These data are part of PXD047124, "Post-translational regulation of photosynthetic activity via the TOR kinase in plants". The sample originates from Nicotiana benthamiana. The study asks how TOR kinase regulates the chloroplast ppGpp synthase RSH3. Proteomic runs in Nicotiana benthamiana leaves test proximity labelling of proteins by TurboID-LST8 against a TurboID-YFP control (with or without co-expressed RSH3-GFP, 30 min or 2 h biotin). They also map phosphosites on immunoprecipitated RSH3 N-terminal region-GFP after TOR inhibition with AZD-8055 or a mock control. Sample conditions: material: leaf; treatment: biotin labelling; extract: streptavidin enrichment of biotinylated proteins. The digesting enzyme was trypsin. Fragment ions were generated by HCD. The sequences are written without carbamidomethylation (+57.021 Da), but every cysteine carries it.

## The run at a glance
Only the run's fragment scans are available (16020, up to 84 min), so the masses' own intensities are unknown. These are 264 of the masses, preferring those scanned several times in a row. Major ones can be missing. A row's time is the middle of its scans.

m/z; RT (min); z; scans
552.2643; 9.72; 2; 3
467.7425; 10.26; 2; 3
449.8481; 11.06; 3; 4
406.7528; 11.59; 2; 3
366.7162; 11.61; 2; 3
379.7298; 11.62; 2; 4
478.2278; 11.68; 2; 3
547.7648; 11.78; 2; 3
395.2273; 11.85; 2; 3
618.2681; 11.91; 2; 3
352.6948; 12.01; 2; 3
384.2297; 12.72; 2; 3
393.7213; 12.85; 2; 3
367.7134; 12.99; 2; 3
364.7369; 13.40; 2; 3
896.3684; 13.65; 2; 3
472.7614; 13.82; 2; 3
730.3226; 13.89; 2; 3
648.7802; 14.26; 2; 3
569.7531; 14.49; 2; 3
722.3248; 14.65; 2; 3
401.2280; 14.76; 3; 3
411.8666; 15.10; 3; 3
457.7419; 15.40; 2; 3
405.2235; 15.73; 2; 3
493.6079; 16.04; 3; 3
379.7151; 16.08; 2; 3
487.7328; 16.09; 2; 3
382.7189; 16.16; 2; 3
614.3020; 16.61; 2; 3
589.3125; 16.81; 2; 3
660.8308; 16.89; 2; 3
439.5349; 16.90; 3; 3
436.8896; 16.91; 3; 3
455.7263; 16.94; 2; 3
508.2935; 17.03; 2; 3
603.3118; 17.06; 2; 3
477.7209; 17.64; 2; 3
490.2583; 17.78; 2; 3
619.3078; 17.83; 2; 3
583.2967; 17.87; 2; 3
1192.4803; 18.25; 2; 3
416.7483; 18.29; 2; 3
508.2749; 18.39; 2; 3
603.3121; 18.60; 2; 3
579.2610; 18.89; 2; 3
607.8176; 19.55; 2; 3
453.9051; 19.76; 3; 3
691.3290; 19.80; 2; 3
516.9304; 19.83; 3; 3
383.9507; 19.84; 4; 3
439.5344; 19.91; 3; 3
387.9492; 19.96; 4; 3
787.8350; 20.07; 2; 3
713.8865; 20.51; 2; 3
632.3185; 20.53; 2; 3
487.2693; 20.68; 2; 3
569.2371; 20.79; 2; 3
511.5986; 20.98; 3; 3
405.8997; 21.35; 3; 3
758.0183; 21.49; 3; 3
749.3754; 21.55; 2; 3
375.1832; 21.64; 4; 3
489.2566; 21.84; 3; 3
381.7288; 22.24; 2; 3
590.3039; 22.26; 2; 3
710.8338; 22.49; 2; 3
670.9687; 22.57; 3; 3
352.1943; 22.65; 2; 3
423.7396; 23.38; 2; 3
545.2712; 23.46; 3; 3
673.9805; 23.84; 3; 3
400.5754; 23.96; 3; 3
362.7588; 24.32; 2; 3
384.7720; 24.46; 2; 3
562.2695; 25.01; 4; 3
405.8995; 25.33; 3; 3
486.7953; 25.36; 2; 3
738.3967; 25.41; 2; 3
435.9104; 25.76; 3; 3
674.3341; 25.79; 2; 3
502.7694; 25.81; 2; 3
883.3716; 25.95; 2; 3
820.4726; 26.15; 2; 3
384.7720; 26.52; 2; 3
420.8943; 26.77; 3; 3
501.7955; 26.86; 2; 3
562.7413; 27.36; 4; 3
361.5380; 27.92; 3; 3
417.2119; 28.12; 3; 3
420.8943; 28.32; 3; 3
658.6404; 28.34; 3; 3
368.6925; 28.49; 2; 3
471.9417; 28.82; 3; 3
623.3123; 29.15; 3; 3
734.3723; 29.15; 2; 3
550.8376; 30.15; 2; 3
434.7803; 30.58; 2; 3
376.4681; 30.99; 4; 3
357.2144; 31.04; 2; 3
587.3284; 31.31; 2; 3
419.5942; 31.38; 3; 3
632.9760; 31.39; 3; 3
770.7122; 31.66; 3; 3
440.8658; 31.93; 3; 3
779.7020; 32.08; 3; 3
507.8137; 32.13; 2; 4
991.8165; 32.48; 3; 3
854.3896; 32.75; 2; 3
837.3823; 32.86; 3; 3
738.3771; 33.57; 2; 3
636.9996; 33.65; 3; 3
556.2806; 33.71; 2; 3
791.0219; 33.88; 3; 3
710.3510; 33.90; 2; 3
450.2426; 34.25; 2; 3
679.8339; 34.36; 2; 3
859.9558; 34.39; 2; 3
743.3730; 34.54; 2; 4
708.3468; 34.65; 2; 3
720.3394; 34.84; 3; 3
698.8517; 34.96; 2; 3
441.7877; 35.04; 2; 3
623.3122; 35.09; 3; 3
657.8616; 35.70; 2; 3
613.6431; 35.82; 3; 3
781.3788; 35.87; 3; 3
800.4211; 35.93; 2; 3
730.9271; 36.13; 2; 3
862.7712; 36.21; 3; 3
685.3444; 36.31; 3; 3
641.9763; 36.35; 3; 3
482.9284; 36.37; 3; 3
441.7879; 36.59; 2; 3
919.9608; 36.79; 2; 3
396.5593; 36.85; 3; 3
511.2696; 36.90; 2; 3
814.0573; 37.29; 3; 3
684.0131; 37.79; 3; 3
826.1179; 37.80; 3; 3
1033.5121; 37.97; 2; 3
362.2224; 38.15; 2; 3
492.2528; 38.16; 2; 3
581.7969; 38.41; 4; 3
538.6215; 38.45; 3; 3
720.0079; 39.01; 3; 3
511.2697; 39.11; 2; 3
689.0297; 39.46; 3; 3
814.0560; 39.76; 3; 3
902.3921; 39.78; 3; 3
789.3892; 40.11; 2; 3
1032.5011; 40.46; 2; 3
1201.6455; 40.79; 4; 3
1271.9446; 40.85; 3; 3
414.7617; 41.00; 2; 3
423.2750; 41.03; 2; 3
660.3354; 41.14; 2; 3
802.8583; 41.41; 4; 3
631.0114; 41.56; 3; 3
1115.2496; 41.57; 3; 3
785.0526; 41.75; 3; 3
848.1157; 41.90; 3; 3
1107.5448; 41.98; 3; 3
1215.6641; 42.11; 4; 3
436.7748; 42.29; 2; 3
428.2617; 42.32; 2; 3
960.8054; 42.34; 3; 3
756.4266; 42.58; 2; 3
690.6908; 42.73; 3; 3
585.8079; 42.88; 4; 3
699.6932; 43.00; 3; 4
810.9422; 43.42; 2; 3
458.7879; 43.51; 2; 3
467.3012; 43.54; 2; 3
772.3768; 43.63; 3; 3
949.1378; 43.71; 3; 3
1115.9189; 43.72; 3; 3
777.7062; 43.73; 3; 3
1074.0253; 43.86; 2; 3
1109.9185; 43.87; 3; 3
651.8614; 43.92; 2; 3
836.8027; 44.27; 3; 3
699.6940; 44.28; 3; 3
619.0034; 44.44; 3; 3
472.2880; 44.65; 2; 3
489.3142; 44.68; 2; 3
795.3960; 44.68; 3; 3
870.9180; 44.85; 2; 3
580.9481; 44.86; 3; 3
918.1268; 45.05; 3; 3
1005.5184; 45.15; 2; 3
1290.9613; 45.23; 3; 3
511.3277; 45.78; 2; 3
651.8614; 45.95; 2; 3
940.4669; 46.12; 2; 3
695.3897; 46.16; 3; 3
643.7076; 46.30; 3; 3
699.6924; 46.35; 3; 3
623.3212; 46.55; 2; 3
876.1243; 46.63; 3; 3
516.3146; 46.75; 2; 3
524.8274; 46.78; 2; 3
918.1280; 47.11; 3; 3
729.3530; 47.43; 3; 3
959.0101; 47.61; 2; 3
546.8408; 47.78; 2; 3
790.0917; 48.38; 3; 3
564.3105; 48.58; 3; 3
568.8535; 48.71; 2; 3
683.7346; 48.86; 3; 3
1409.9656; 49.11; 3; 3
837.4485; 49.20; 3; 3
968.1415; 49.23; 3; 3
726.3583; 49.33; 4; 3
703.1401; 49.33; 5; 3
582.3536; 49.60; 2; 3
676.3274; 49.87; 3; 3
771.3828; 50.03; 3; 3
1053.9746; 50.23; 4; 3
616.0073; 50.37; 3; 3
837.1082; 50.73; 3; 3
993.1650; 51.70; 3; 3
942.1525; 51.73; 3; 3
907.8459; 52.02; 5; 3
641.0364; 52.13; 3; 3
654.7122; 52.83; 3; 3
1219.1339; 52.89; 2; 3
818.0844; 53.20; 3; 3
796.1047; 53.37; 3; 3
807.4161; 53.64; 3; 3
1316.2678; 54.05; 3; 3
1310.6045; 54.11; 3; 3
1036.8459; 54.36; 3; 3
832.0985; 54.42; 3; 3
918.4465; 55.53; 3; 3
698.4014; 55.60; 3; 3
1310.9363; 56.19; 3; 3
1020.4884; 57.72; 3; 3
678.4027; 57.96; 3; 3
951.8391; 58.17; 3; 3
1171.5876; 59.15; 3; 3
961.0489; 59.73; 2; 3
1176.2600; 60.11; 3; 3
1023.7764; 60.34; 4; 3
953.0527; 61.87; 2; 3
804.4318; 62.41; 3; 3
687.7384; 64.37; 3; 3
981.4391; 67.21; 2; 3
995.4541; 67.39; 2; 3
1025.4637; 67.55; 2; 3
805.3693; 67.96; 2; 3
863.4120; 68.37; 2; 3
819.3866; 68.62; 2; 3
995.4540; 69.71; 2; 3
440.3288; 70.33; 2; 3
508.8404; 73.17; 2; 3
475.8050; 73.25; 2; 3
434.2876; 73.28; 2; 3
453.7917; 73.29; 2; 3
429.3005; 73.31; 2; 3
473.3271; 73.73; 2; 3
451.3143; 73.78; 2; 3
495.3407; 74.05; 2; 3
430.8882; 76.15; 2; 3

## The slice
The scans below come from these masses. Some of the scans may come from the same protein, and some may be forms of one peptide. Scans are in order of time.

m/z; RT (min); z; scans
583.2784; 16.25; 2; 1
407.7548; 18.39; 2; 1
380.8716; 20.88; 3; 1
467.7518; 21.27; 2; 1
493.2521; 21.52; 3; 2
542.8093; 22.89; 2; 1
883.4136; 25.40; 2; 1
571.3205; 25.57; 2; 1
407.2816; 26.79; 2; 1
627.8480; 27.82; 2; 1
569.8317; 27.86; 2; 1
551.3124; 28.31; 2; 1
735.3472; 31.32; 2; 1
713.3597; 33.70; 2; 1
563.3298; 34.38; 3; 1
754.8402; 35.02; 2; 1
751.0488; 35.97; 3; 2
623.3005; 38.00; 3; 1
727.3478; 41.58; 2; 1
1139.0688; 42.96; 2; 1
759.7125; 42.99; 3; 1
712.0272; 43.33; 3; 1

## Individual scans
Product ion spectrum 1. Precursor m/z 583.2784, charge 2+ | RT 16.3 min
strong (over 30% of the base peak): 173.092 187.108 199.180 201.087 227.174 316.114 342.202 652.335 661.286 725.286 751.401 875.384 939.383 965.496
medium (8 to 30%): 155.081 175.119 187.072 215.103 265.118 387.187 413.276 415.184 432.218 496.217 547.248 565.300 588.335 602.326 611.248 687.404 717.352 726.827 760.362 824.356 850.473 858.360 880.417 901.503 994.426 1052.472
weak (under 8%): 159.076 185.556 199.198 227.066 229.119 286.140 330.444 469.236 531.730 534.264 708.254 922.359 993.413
Ion assignments: y1 +R (175.119) | y4 +SM(+15.99)S (496.217) | y5 +D (611.248) | y6 +N (725.286) | y7 +V (824.356) | y8 +D (939.383) | y9 +L (1052.472) | b2 +LL (227.174) | b3 +D (342.202) | y4-CH4SO (432.218) | y5-CH4SO (547.248) | y6-CH4SO (661.286) | y6-NH3 (708.254) | y7-CH4SO (760.362) | y8-CH4SO (875.384) | y8-NH3 (922.359) | b6-H2O (652.335) | a2 (199.180)
Assignment: LLDVNDSM(+15.99)SR (confidence 99%)
Another precursor seems to contribute: AEDVVSSM(+15.99)LAK, 2+, precursor 583.29. Ions: b2 (201.087) | b3 (316.114) | b4 (415.184) | y5 (565.300) | y7 (751.401) | y8 (850.473) | y9 (965.496)

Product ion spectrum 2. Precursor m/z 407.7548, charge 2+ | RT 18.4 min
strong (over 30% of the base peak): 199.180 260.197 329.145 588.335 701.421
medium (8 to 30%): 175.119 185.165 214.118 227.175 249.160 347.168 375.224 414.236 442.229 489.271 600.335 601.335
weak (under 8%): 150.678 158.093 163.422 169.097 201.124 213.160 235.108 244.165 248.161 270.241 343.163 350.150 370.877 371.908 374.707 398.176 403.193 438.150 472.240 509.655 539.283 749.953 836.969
Ion assignments: y2 +LK (260.197) | y3 +D (375.224) | y4 +N (489.271) | y5 +V (588.335) | y6 +I (701.421) | b2 +II (227.175) | y4-NH3 (472.240) | a2 (199.180) | int. IV-CO (185.165) | int. IV (213.160) | int. VN (214.118) | int. VND (329.145) | int. NDL (343.163) | int. IVND (442.229)
Assignment: IIVNDLK (confidence 90%)

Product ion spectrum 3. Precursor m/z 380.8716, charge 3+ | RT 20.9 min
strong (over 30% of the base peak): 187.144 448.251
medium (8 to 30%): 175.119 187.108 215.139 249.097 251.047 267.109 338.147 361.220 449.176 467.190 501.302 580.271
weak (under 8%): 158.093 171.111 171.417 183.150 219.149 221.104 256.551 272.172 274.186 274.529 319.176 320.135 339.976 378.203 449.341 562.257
Ion assignments: y1 +R (175.119) | y2 +V (274.186) | y3 +S (361.220) | y4 +S (448.251) | b2 +EH (267.109) | b3 +A (338.147) | b4 +E (467.190) | b5 +L (580.271) | y1-NH3 (158.093) | b2-H2O (249.097) | b3-H2O (320.135) | b4-H2O (449.176) | b5-H2O (562.257) | int. SV (187.108)
Assignment: EHAELLSSVR (confidence 99%)

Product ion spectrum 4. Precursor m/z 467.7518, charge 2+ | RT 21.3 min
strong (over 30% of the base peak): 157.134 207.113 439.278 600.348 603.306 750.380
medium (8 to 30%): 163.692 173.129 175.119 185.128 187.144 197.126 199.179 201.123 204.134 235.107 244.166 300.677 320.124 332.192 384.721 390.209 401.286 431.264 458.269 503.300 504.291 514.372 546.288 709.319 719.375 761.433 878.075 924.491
Ion assignments: y2 +GK (204.134) | y4 +VQ (431.264) | y5 +D (546.288) | y7 +FG (750.380) | b2 +AL (185.128) | b3 +F (332.192) | b6 +GDV (603.306) | a2 (157.134) | int. FGD (320.124)
Assignment: ALFGDVQGK (confidence 99%)

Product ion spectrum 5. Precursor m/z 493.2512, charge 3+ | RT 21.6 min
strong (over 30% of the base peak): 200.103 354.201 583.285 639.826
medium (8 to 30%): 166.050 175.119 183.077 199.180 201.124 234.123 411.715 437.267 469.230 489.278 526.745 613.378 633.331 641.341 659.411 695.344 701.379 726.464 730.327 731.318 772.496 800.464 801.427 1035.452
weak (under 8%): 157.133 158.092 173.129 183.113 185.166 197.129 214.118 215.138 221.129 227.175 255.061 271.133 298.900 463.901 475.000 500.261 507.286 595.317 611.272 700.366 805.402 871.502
Ion assignments: y1 +R (175.119) | y6^2+ (354.201) | y7^2+ +D (411.715) | y8^2+ +D (469.230) | y9^2+ +D (526.745) | y10^2+ +L (583.285) | y11^2+ +L (639.826) | b2 +AQ (200.103) | y1-NH3 (158.092) | y7-NH3 (805.402) | y9-NH3 (1035.452) | y12-NH3^2+ (695.344) | b2-NH3 (183.077) | int. LL-CO (199.180) | int. LL (227.175)
Assignment: AQLLDDDGRGYVR (confidence 99%)

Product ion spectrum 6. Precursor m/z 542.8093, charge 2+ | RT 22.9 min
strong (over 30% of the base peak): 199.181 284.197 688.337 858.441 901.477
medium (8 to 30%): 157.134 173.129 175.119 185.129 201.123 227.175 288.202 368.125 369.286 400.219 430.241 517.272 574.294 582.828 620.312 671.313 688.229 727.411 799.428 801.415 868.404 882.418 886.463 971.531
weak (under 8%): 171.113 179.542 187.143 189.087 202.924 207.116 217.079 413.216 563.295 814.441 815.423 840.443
Ion assignments: y1 +R (175.119) | y4 +PAS (430.241) | y5 +S (517.272) | y6 +G (574.294) | y7 +N (688.337) | y8 +I (801.415) | y9 +G (858.441) | y10 +L (971.531) | b2 +LL (227.175) | b3 +G (284.197) | y4-NH3 (413.216) | y7-NH3 (671.313) | a2 (199.181) | int. LG (171.113)
Assignment: LLGINGSPASR (confidence 99%)

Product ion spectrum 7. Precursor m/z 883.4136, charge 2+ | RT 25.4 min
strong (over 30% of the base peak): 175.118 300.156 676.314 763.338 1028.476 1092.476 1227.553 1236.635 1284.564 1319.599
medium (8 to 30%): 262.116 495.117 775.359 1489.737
Ion assignments: y1 +R (175.118) | y6 (676.314) | y7 +S (763.338) | y10 +SNQ (1092.476) | y12 +NL (1319.599) | b3 +IAD (300.156) | y10-CH4SO (1028.476) | b12-H2O (1284.564) | int. FN (262.116)
Assignment: IADFNLSNQSPDM(+15.99)AAR (confidence 90%)

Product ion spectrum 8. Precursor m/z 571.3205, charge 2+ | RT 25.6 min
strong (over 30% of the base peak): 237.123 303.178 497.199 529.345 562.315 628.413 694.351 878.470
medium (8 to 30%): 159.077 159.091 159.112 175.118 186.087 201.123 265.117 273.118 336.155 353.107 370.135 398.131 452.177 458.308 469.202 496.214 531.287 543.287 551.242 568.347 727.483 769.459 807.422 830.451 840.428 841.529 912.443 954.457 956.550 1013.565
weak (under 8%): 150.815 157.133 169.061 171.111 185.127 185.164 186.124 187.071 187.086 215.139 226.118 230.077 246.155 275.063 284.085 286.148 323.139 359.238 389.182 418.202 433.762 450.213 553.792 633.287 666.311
Ion assignments: y1 +R (175.118) | y2 +A (246.155) | y3 +L (359.238) | y4 +V (458.308) | y5 +A (529.345) | y6 +V (628.413) | y7 +V (727.483) | y8 +N (841.529) | y9 +D (956.550) | y10 +G (1013.565) | b2 +QG (186.087) | b2-NH3 (169.061) | b3-NH3 (284.085) | b4-NH3 (398.131) | b5-H2O (496.214) | b5-NH3 (497.199) | b9-H2O (878.470) | a3 (273.118) | precursor-H2O^2+ (562.315) | int. LA-CO (157.133) | int. VA (171.111) | int. LA (185.127) | int. DN (230.077)
Assignment: QGDNVVAVLAR (confidence 99%)
Another precursor seems to contribute: TYALYLDQR, 2+, precursor 571.80. Ions: b2 (265.117) | y2 (303.178) | b3 (336.155) | y3 (418.202) | y4 (531.287) | y5 (694.351)

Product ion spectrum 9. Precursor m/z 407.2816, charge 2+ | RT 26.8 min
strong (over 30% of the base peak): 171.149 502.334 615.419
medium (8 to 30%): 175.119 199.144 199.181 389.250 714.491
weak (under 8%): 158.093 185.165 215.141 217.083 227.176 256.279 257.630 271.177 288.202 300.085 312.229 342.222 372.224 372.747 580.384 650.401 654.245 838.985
Ion assignments: y1 +R (175.119) | y2 +L (288.202) | y3 +T (389.250) | y4 +L (502.334) | y5 +I (615.419) | y6 +V (714.491) | b2 +VV (199.144) | b3 +I (312.229) | y1-NH3 (158.093) | y2-NH3 (271.177) | y3-NH3 (372.224) | a2 (171.149) | int. IL-CO (199.181) | int. LT (215.141) | int. IL (227.176)
Assignment: VVILTLR (confidence 99%)

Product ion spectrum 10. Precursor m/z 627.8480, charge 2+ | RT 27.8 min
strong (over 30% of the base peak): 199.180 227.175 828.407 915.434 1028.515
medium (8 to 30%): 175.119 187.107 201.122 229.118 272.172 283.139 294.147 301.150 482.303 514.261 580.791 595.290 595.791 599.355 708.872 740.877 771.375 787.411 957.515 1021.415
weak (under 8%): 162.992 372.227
Ion assignments: y1 +R (175.119) | y2 +P (272.172) | y4 +PL (482.303) | y6 +CE (771.375) | y7 +G (828.407) | y8 +S (915.434) | y9 +L (1028.515) | b2 +LI (227.175) | a2 (199.180) | int. LS (201.122)
Assignment: LILSGCEPLPR (confidence 99%)

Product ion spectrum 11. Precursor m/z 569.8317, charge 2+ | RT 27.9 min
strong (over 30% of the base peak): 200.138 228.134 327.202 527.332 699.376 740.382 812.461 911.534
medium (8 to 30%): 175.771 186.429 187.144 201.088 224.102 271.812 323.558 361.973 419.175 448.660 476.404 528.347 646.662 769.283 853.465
Ion assignments: y5 (527.332) | y7 +GD (699.376) | y8 +I (812.461) | y9 +V (911.534) | b2 +NL (228.134) | b3 +V (327.202) | a2 (200.138)
Assignment: NLVIGDAAPLR (confidence 90%)

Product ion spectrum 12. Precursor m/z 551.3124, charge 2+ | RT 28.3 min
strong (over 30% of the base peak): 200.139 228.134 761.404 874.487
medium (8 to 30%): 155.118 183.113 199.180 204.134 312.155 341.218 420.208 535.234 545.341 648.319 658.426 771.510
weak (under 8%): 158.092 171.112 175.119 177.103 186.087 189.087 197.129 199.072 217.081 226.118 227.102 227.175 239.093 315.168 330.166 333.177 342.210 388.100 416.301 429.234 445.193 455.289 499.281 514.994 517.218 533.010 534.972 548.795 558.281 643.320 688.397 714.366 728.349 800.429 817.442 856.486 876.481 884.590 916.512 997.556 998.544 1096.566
Ion assignments: y2 +GK (204.134) | y3 +E (333.177) | y4 +S (420.208) | y5 +D (535.234) | y6 +L (648.319) | y7 +L (761.404) | y8 +L (874.487) | b2 +NI (228.134) | b3 +L (341.218) | y3-H2O (315.168) | y8-NH3^2+ (429.234) | a2 (200.139) | int. SE-CO (189.087) | int. SE-H2O (199.072) | int. IL-CO (199.180) | int. SE (217.081) | int. IL (227.175) | int. LDSE (445.193) | int. LLLD (455.289)
Assignment: NILLLDSEGK (confidence 99%)

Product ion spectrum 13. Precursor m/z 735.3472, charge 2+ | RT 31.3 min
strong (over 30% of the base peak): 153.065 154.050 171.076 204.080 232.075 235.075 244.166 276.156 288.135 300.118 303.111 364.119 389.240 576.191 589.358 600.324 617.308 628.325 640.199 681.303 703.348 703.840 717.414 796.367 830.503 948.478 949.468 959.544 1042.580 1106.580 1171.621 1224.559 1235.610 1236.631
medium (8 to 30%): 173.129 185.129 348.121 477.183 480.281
Ion assignments: y2 +EK (276.156) | y3 +L (389.240) | y5 +SL (589.358) | y6 +Q (717.414) | y7 +I (830.503) | y8 +E (959.544) | y8^2+ (480.281) | y9 +M(+15.99) (1106.580) | y10 +E (1235.610) | b2 +SM(+15.99) (235.075) | b3 +E (364.119) | b5 +M(+15.99)E (640.199) | y9-CH4SO (1042.580) | y10-CH4SO (1171.621) | b2-CH4SO (171.076) | b3-CH4SO (300.118) | precursor-CH4SO^2+ (703.348)
Assignment: SM(+15.99)EM(+15.99)EIQSLLEK (confidence 99%)

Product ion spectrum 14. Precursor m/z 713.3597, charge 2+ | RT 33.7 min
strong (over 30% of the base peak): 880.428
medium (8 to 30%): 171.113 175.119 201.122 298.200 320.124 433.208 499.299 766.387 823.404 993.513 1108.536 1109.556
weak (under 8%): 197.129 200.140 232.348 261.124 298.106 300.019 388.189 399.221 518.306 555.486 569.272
Ion assignments: y1 +R (175.119) | y8 (766.387) | y9 +G (823.404) | y10 +G (880.428) | y11 +I (993.513) | y12 +D (1108.536) | b2 +IG (171.113) | b4 +FD (433.208) | int. GFD (320.124)
Assignment: IGFDIGGGSGTFAAR (confidence 99%)

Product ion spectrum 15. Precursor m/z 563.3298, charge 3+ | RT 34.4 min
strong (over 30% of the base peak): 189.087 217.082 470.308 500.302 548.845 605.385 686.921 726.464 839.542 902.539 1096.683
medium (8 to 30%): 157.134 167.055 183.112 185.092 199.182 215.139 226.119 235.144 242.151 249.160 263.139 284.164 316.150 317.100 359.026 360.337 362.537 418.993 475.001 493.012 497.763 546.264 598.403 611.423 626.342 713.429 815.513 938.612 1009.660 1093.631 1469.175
Ion assignments: y4 (470.308) | y5 +K (598.403) | y6 +Q (726.464) | y7 +L (839.542) | y8 +V (938.612) | y10 +SA (1096.683) | y10^2+ (548.845) | y11^2+ +L (605.385) | y12^2+ +Y (686.921) | b2 +SE (217.082) | b3 +V (316.150) | a2 (189.087) | int. VY-CO (235.144) | int. LQ (242.151) | int. VY (263.139)
Assignment: SEVYLSAVLQKPVRV (confidence 99%)

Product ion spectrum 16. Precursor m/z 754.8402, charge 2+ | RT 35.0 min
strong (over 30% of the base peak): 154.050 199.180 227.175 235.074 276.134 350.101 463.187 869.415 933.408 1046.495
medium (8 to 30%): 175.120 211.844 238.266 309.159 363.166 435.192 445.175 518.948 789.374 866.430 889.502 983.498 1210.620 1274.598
Ion assignments: y7 (933.408) | y8 +L (1046.495) | y10 +DL (1274.598) | b2 +SM(+15.99) (235.074) | b3 +D (350.101) | b4 +L (463.187) | y7-CH4SO (869.415) | b4-H2O (445.175) | a4 (435.192) | int. LL-CO (199.180) | int. LL (227.175) | int. QF (276.134) | int. SQF (363.166)
Assignment: SM(+15.99)DLLSQFM(+15.99)NYK (confidence 90%)

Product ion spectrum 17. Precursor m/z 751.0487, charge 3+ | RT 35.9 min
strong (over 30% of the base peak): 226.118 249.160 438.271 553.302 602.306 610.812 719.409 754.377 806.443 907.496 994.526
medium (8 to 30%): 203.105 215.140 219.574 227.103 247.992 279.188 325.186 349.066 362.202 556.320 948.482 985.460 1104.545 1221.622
Ion assignments: y3 +SQK (362.202) | y6 +PFL (719.409) | y7 +S (806.443) | y8 +T (907.496) | y9 +S (994.526) | y11^2+ +PE (610.812) | y11-NH3^2+ (602.306) | a2 (249.160) | int. PQ (226.118) | int. PE (227.103) | int. PQV (325.186) | int. PQVI (438.271) | int. PQVID (553.302)
Assignment: LYPQVIDSNPESTSPFLSQK with an M+1 precursor (confidence 90%)

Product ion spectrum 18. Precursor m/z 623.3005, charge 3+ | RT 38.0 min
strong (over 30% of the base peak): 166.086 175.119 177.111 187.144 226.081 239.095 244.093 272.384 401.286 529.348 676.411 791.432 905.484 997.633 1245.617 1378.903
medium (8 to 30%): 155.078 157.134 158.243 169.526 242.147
Ion assignments: y1 +R (175.119) | y3 +IL (401.286) | y4 +Q (529.348) | y5 +F (676.411) | y6 +D (791.432) | y7 +N (905.484) | b2 +EN (244.093) | b2-H2O (226.081)
Assignment: ENINSFEENDFQILR (confidence 99%)

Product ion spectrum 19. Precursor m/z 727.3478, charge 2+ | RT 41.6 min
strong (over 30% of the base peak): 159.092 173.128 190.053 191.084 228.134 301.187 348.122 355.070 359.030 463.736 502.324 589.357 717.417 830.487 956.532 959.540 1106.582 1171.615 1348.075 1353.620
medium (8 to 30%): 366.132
Compared with scan 13, the neutral mass is about 16.00 Da lighter. The peaks in common include that scan's y5, y6, y8 and y9. Moved by the same mass: that scan's b3 to 348.122.
Ion assignments: y4 (502.324) | y5 +S (589.357) | y6 +Q (717.417) | y8 +EI (959.540) | y9 +M(+15.99) (1106.582) | b3 +SME (348.122) | y10-CH4SO (1171.615) | a2 (191.084)
Assignment: SMEM(+15.99)EIQSLLEK (confidence 99%)

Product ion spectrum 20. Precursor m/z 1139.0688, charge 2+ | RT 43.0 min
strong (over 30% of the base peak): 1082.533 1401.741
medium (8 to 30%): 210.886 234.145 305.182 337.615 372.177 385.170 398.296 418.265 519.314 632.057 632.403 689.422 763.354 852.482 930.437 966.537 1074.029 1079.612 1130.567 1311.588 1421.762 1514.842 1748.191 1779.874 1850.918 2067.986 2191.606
Ion assignments: y2 +SK (234.145) | y3 +A (305.182) | y4 +I (418.265) | y5 +T (519.314) | y6 +L (632.403) | y7 +G (689.422) | y8 +Y (852.482) | y9 +N (966.537) | y10 +L (1079.612) | y13 +DNL (1421.762) | y16 +NDE (1779.874) | y17 +A (1850.918) | y20^2+ +PSE (1082.533) | precursor-NH3^2+ (1130.567) | int. PSEA (385.170)
Assignment: IPSEANDEDNLLNYGLTIASK (confidence 99%)

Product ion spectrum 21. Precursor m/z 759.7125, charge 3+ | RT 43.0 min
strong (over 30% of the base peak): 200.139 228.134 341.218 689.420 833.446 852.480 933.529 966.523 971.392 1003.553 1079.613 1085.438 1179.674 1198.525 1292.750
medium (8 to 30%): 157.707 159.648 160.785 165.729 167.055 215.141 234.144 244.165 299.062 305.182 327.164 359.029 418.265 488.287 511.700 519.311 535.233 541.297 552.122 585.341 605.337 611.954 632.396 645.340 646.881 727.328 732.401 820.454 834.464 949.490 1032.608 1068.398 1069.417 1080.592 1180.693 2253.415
The same neutral mass as scan 20, at another charge and at about the same time. Recurring here: scan 20's y3, y4, y5, y6, y7, y8, y9 and y10.
Ion assignments: y2 +SK (234.144) | y3 +A (305.182) | y4 +I (418.265) | y5 +T (519.311) | y6 +L (632.396) | y7 +G (689.420) | y8 +Y (852.480) | y9 +N (966.523) | y10 +L (1079.613) | b7 (727.328) | b9 +ED (971.392) | b10 +N (1085.438) | b11 +L (1198.525) | y8-H2O (834.464) | y9-NH3 (949.490) | int. NL-CO (200.139) | int. LT (215.141) | int. NL (228.134) | int. NLL (341.218)
Assignment: IPSEANDEDNLLNYGLTIASK (confidence 99%)

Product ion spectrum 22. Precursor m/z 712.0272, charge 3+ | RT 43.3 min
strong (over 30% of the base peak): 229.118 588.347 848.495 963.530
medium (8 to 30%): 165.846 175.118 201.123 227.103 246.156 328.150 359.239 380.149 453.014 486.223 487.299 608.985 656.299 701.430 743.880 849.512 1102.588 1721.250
Ion assignments: y1 +R (175.118) | y2 +A (246.156) | y3 +L (359.239) | y4 +Q (487.299) | y5 +T (588.347) | y6 +L (701.430) | y7 +F (848.495) | y8 +D (963.530) | b2 +LD (229.118) | y13-NH3^2+ (743.880) | a2 (201.123) | int. EP (227.103) | int. PET (328.150)
Assignment: LDVSSEPETNVDFLTQLAR (confidence 99%)

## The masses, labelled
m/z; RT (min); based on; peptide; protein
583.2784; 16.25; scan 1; LLDVNDSM(+15.99)SR; a variant or close relative of Golgi SNAP receptor complex member 1 (A0A1U7Y2S5)
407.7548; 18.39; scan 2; IIVNDLK; V-type proton ATPase subunit H (A0A1U7XNY3)
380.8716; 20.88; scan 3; EHAELLSSVR; Golgi SNAP receptor complex member 1 (A0A1U7Y2S5)
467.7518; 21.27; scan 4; ALFGDVQGK; Golgi SNAP receptor complex member 1 (A0A1U7Y2S5)
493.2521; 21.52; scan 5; AQLLDDDGRGYVR; V-type proton ATPase subunit H (A0A1U7XNY3)
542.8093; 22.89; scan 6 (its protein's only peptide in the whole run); LLGINGSPASR; Probable glutathione S-transferase (A0A1U7WPP9) (rests on one peptide)
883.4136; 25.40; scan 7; IADFNLSNQSPDM(+15.99)AAR; non-specific protein-tyrosine kinase (A0A1U7XR47)
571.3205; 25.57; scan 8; QGDNVVAVLAR; Senescence/dehydration-associated protein At4g35985, chloroplastic-like (A0AC58TAF8)
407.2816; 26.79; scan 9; VVILTLR; V-type proton ATPase subunit H (A0A1U7XNY3)
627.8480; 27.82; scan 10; LILSGCEPLPR; Uncharacterized protein LOC104248856 (A0A1U7YHB2)
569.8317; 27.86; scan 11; NLVIGDAAPLR; Uncharacterized transporter C5D6.04-like isoform X1 (A0A1U7VAP6)
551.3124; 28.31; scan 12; NILLLDSEGK; Coatomer subunit zeta (A0A1U7XHM9)
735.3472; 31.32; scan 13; SM(+15.99)EM(+15.99)EIQSLLEK; Golgi SNAP receptor complex member 1 (A0A1U7Y2S5)
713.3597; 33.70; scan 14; IGFDIGGGSGTFAAR; Uncharacterized protein LOC104248856 (A0A1U7YHB2)
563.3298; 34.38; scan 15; SEVYLSAVLQKPVRV; Uncharacterized protein LOC104248856 (A0A1U7YHB2)
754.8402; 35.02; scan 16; SM(+15.99)DLLSQFM(+15.99)NYK; Uncharacterized protein LOC104248856 (A0A1U7YHB2)
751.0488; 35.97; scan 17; LYPQVIDSNPESTSPFLSQK with an M+1 precursor; Senescence/dehydration-associated protein At4g35985, chloroplastic-like (A0AC58TAF8)
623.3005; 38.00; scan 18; ENINSFEENDFQILR; V-type proton ATPase subunit H (A0A1U7XNY3)
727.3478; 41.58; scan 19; SMEM(+15.99)EIQSLLEK; Golgi SNAP receptor complex member 1 (A0A1U7Y2S5)
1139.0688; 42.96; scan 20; IPSEANDEDNLLNYGLTIASK; Senescence/dehydration-associated protein At4g35985, chloroplastic-like (A0AC58TAF8)
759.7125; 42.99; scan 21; IPSEANDEDNLLNYGLTIASK; Senescence/dehydration-associated protein At4g35985, chloroplastic-like (A0AC58TAF8)
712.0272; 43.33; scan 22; LDVSSEPETNVDFLTQLAR; a variant or close relative of non-specific protein-tyrosine kinase (A0A1U7XR47)

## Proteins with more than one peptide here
- Scans 1, 3, 4, 13 and 19: 4 peptides of Golgi SNAP receptor complex member 1 (LOC104239996, A0A1U7Y2S5, Nicotiana sylvestris) or of its close relatives.
- Scans 2, 5, 9 and 18: 4 peptides of V-type proton ATPase subunit H (LOC104239628, A0A1U7XNY3, Nicotiana sylvestris). These scans cover residues 49-61, 274-280, 361-375 and 409-415 of its 454 residues.
- Scans 7 and 22: 2 peptides of non-specific protein-tyrosine kinase (LOC104241303, A0A1U7XR47, Nicotiana sylvestris) or of its close relatives.
- Scans 8, 17, 20 and 21: 3 peptides of Senescence/dehydration-associated protein At4g35985, chloroplastic-like (LOC107803418, A0AC58TAF8, Nicotiana tabacum). These scans cover residues 11-30, 103-113 and 142-162 of its 374 residues.
- Scans 10, 14, 15 and 16: 4 peptides of Uncharacterized protein LOC104248856 (LOC104248856, A0A1U7YHB2, Nicotiana sylvestris). These scans cover residues 143-154, 169-179, 269-283 and 406-420 of its 420 residues.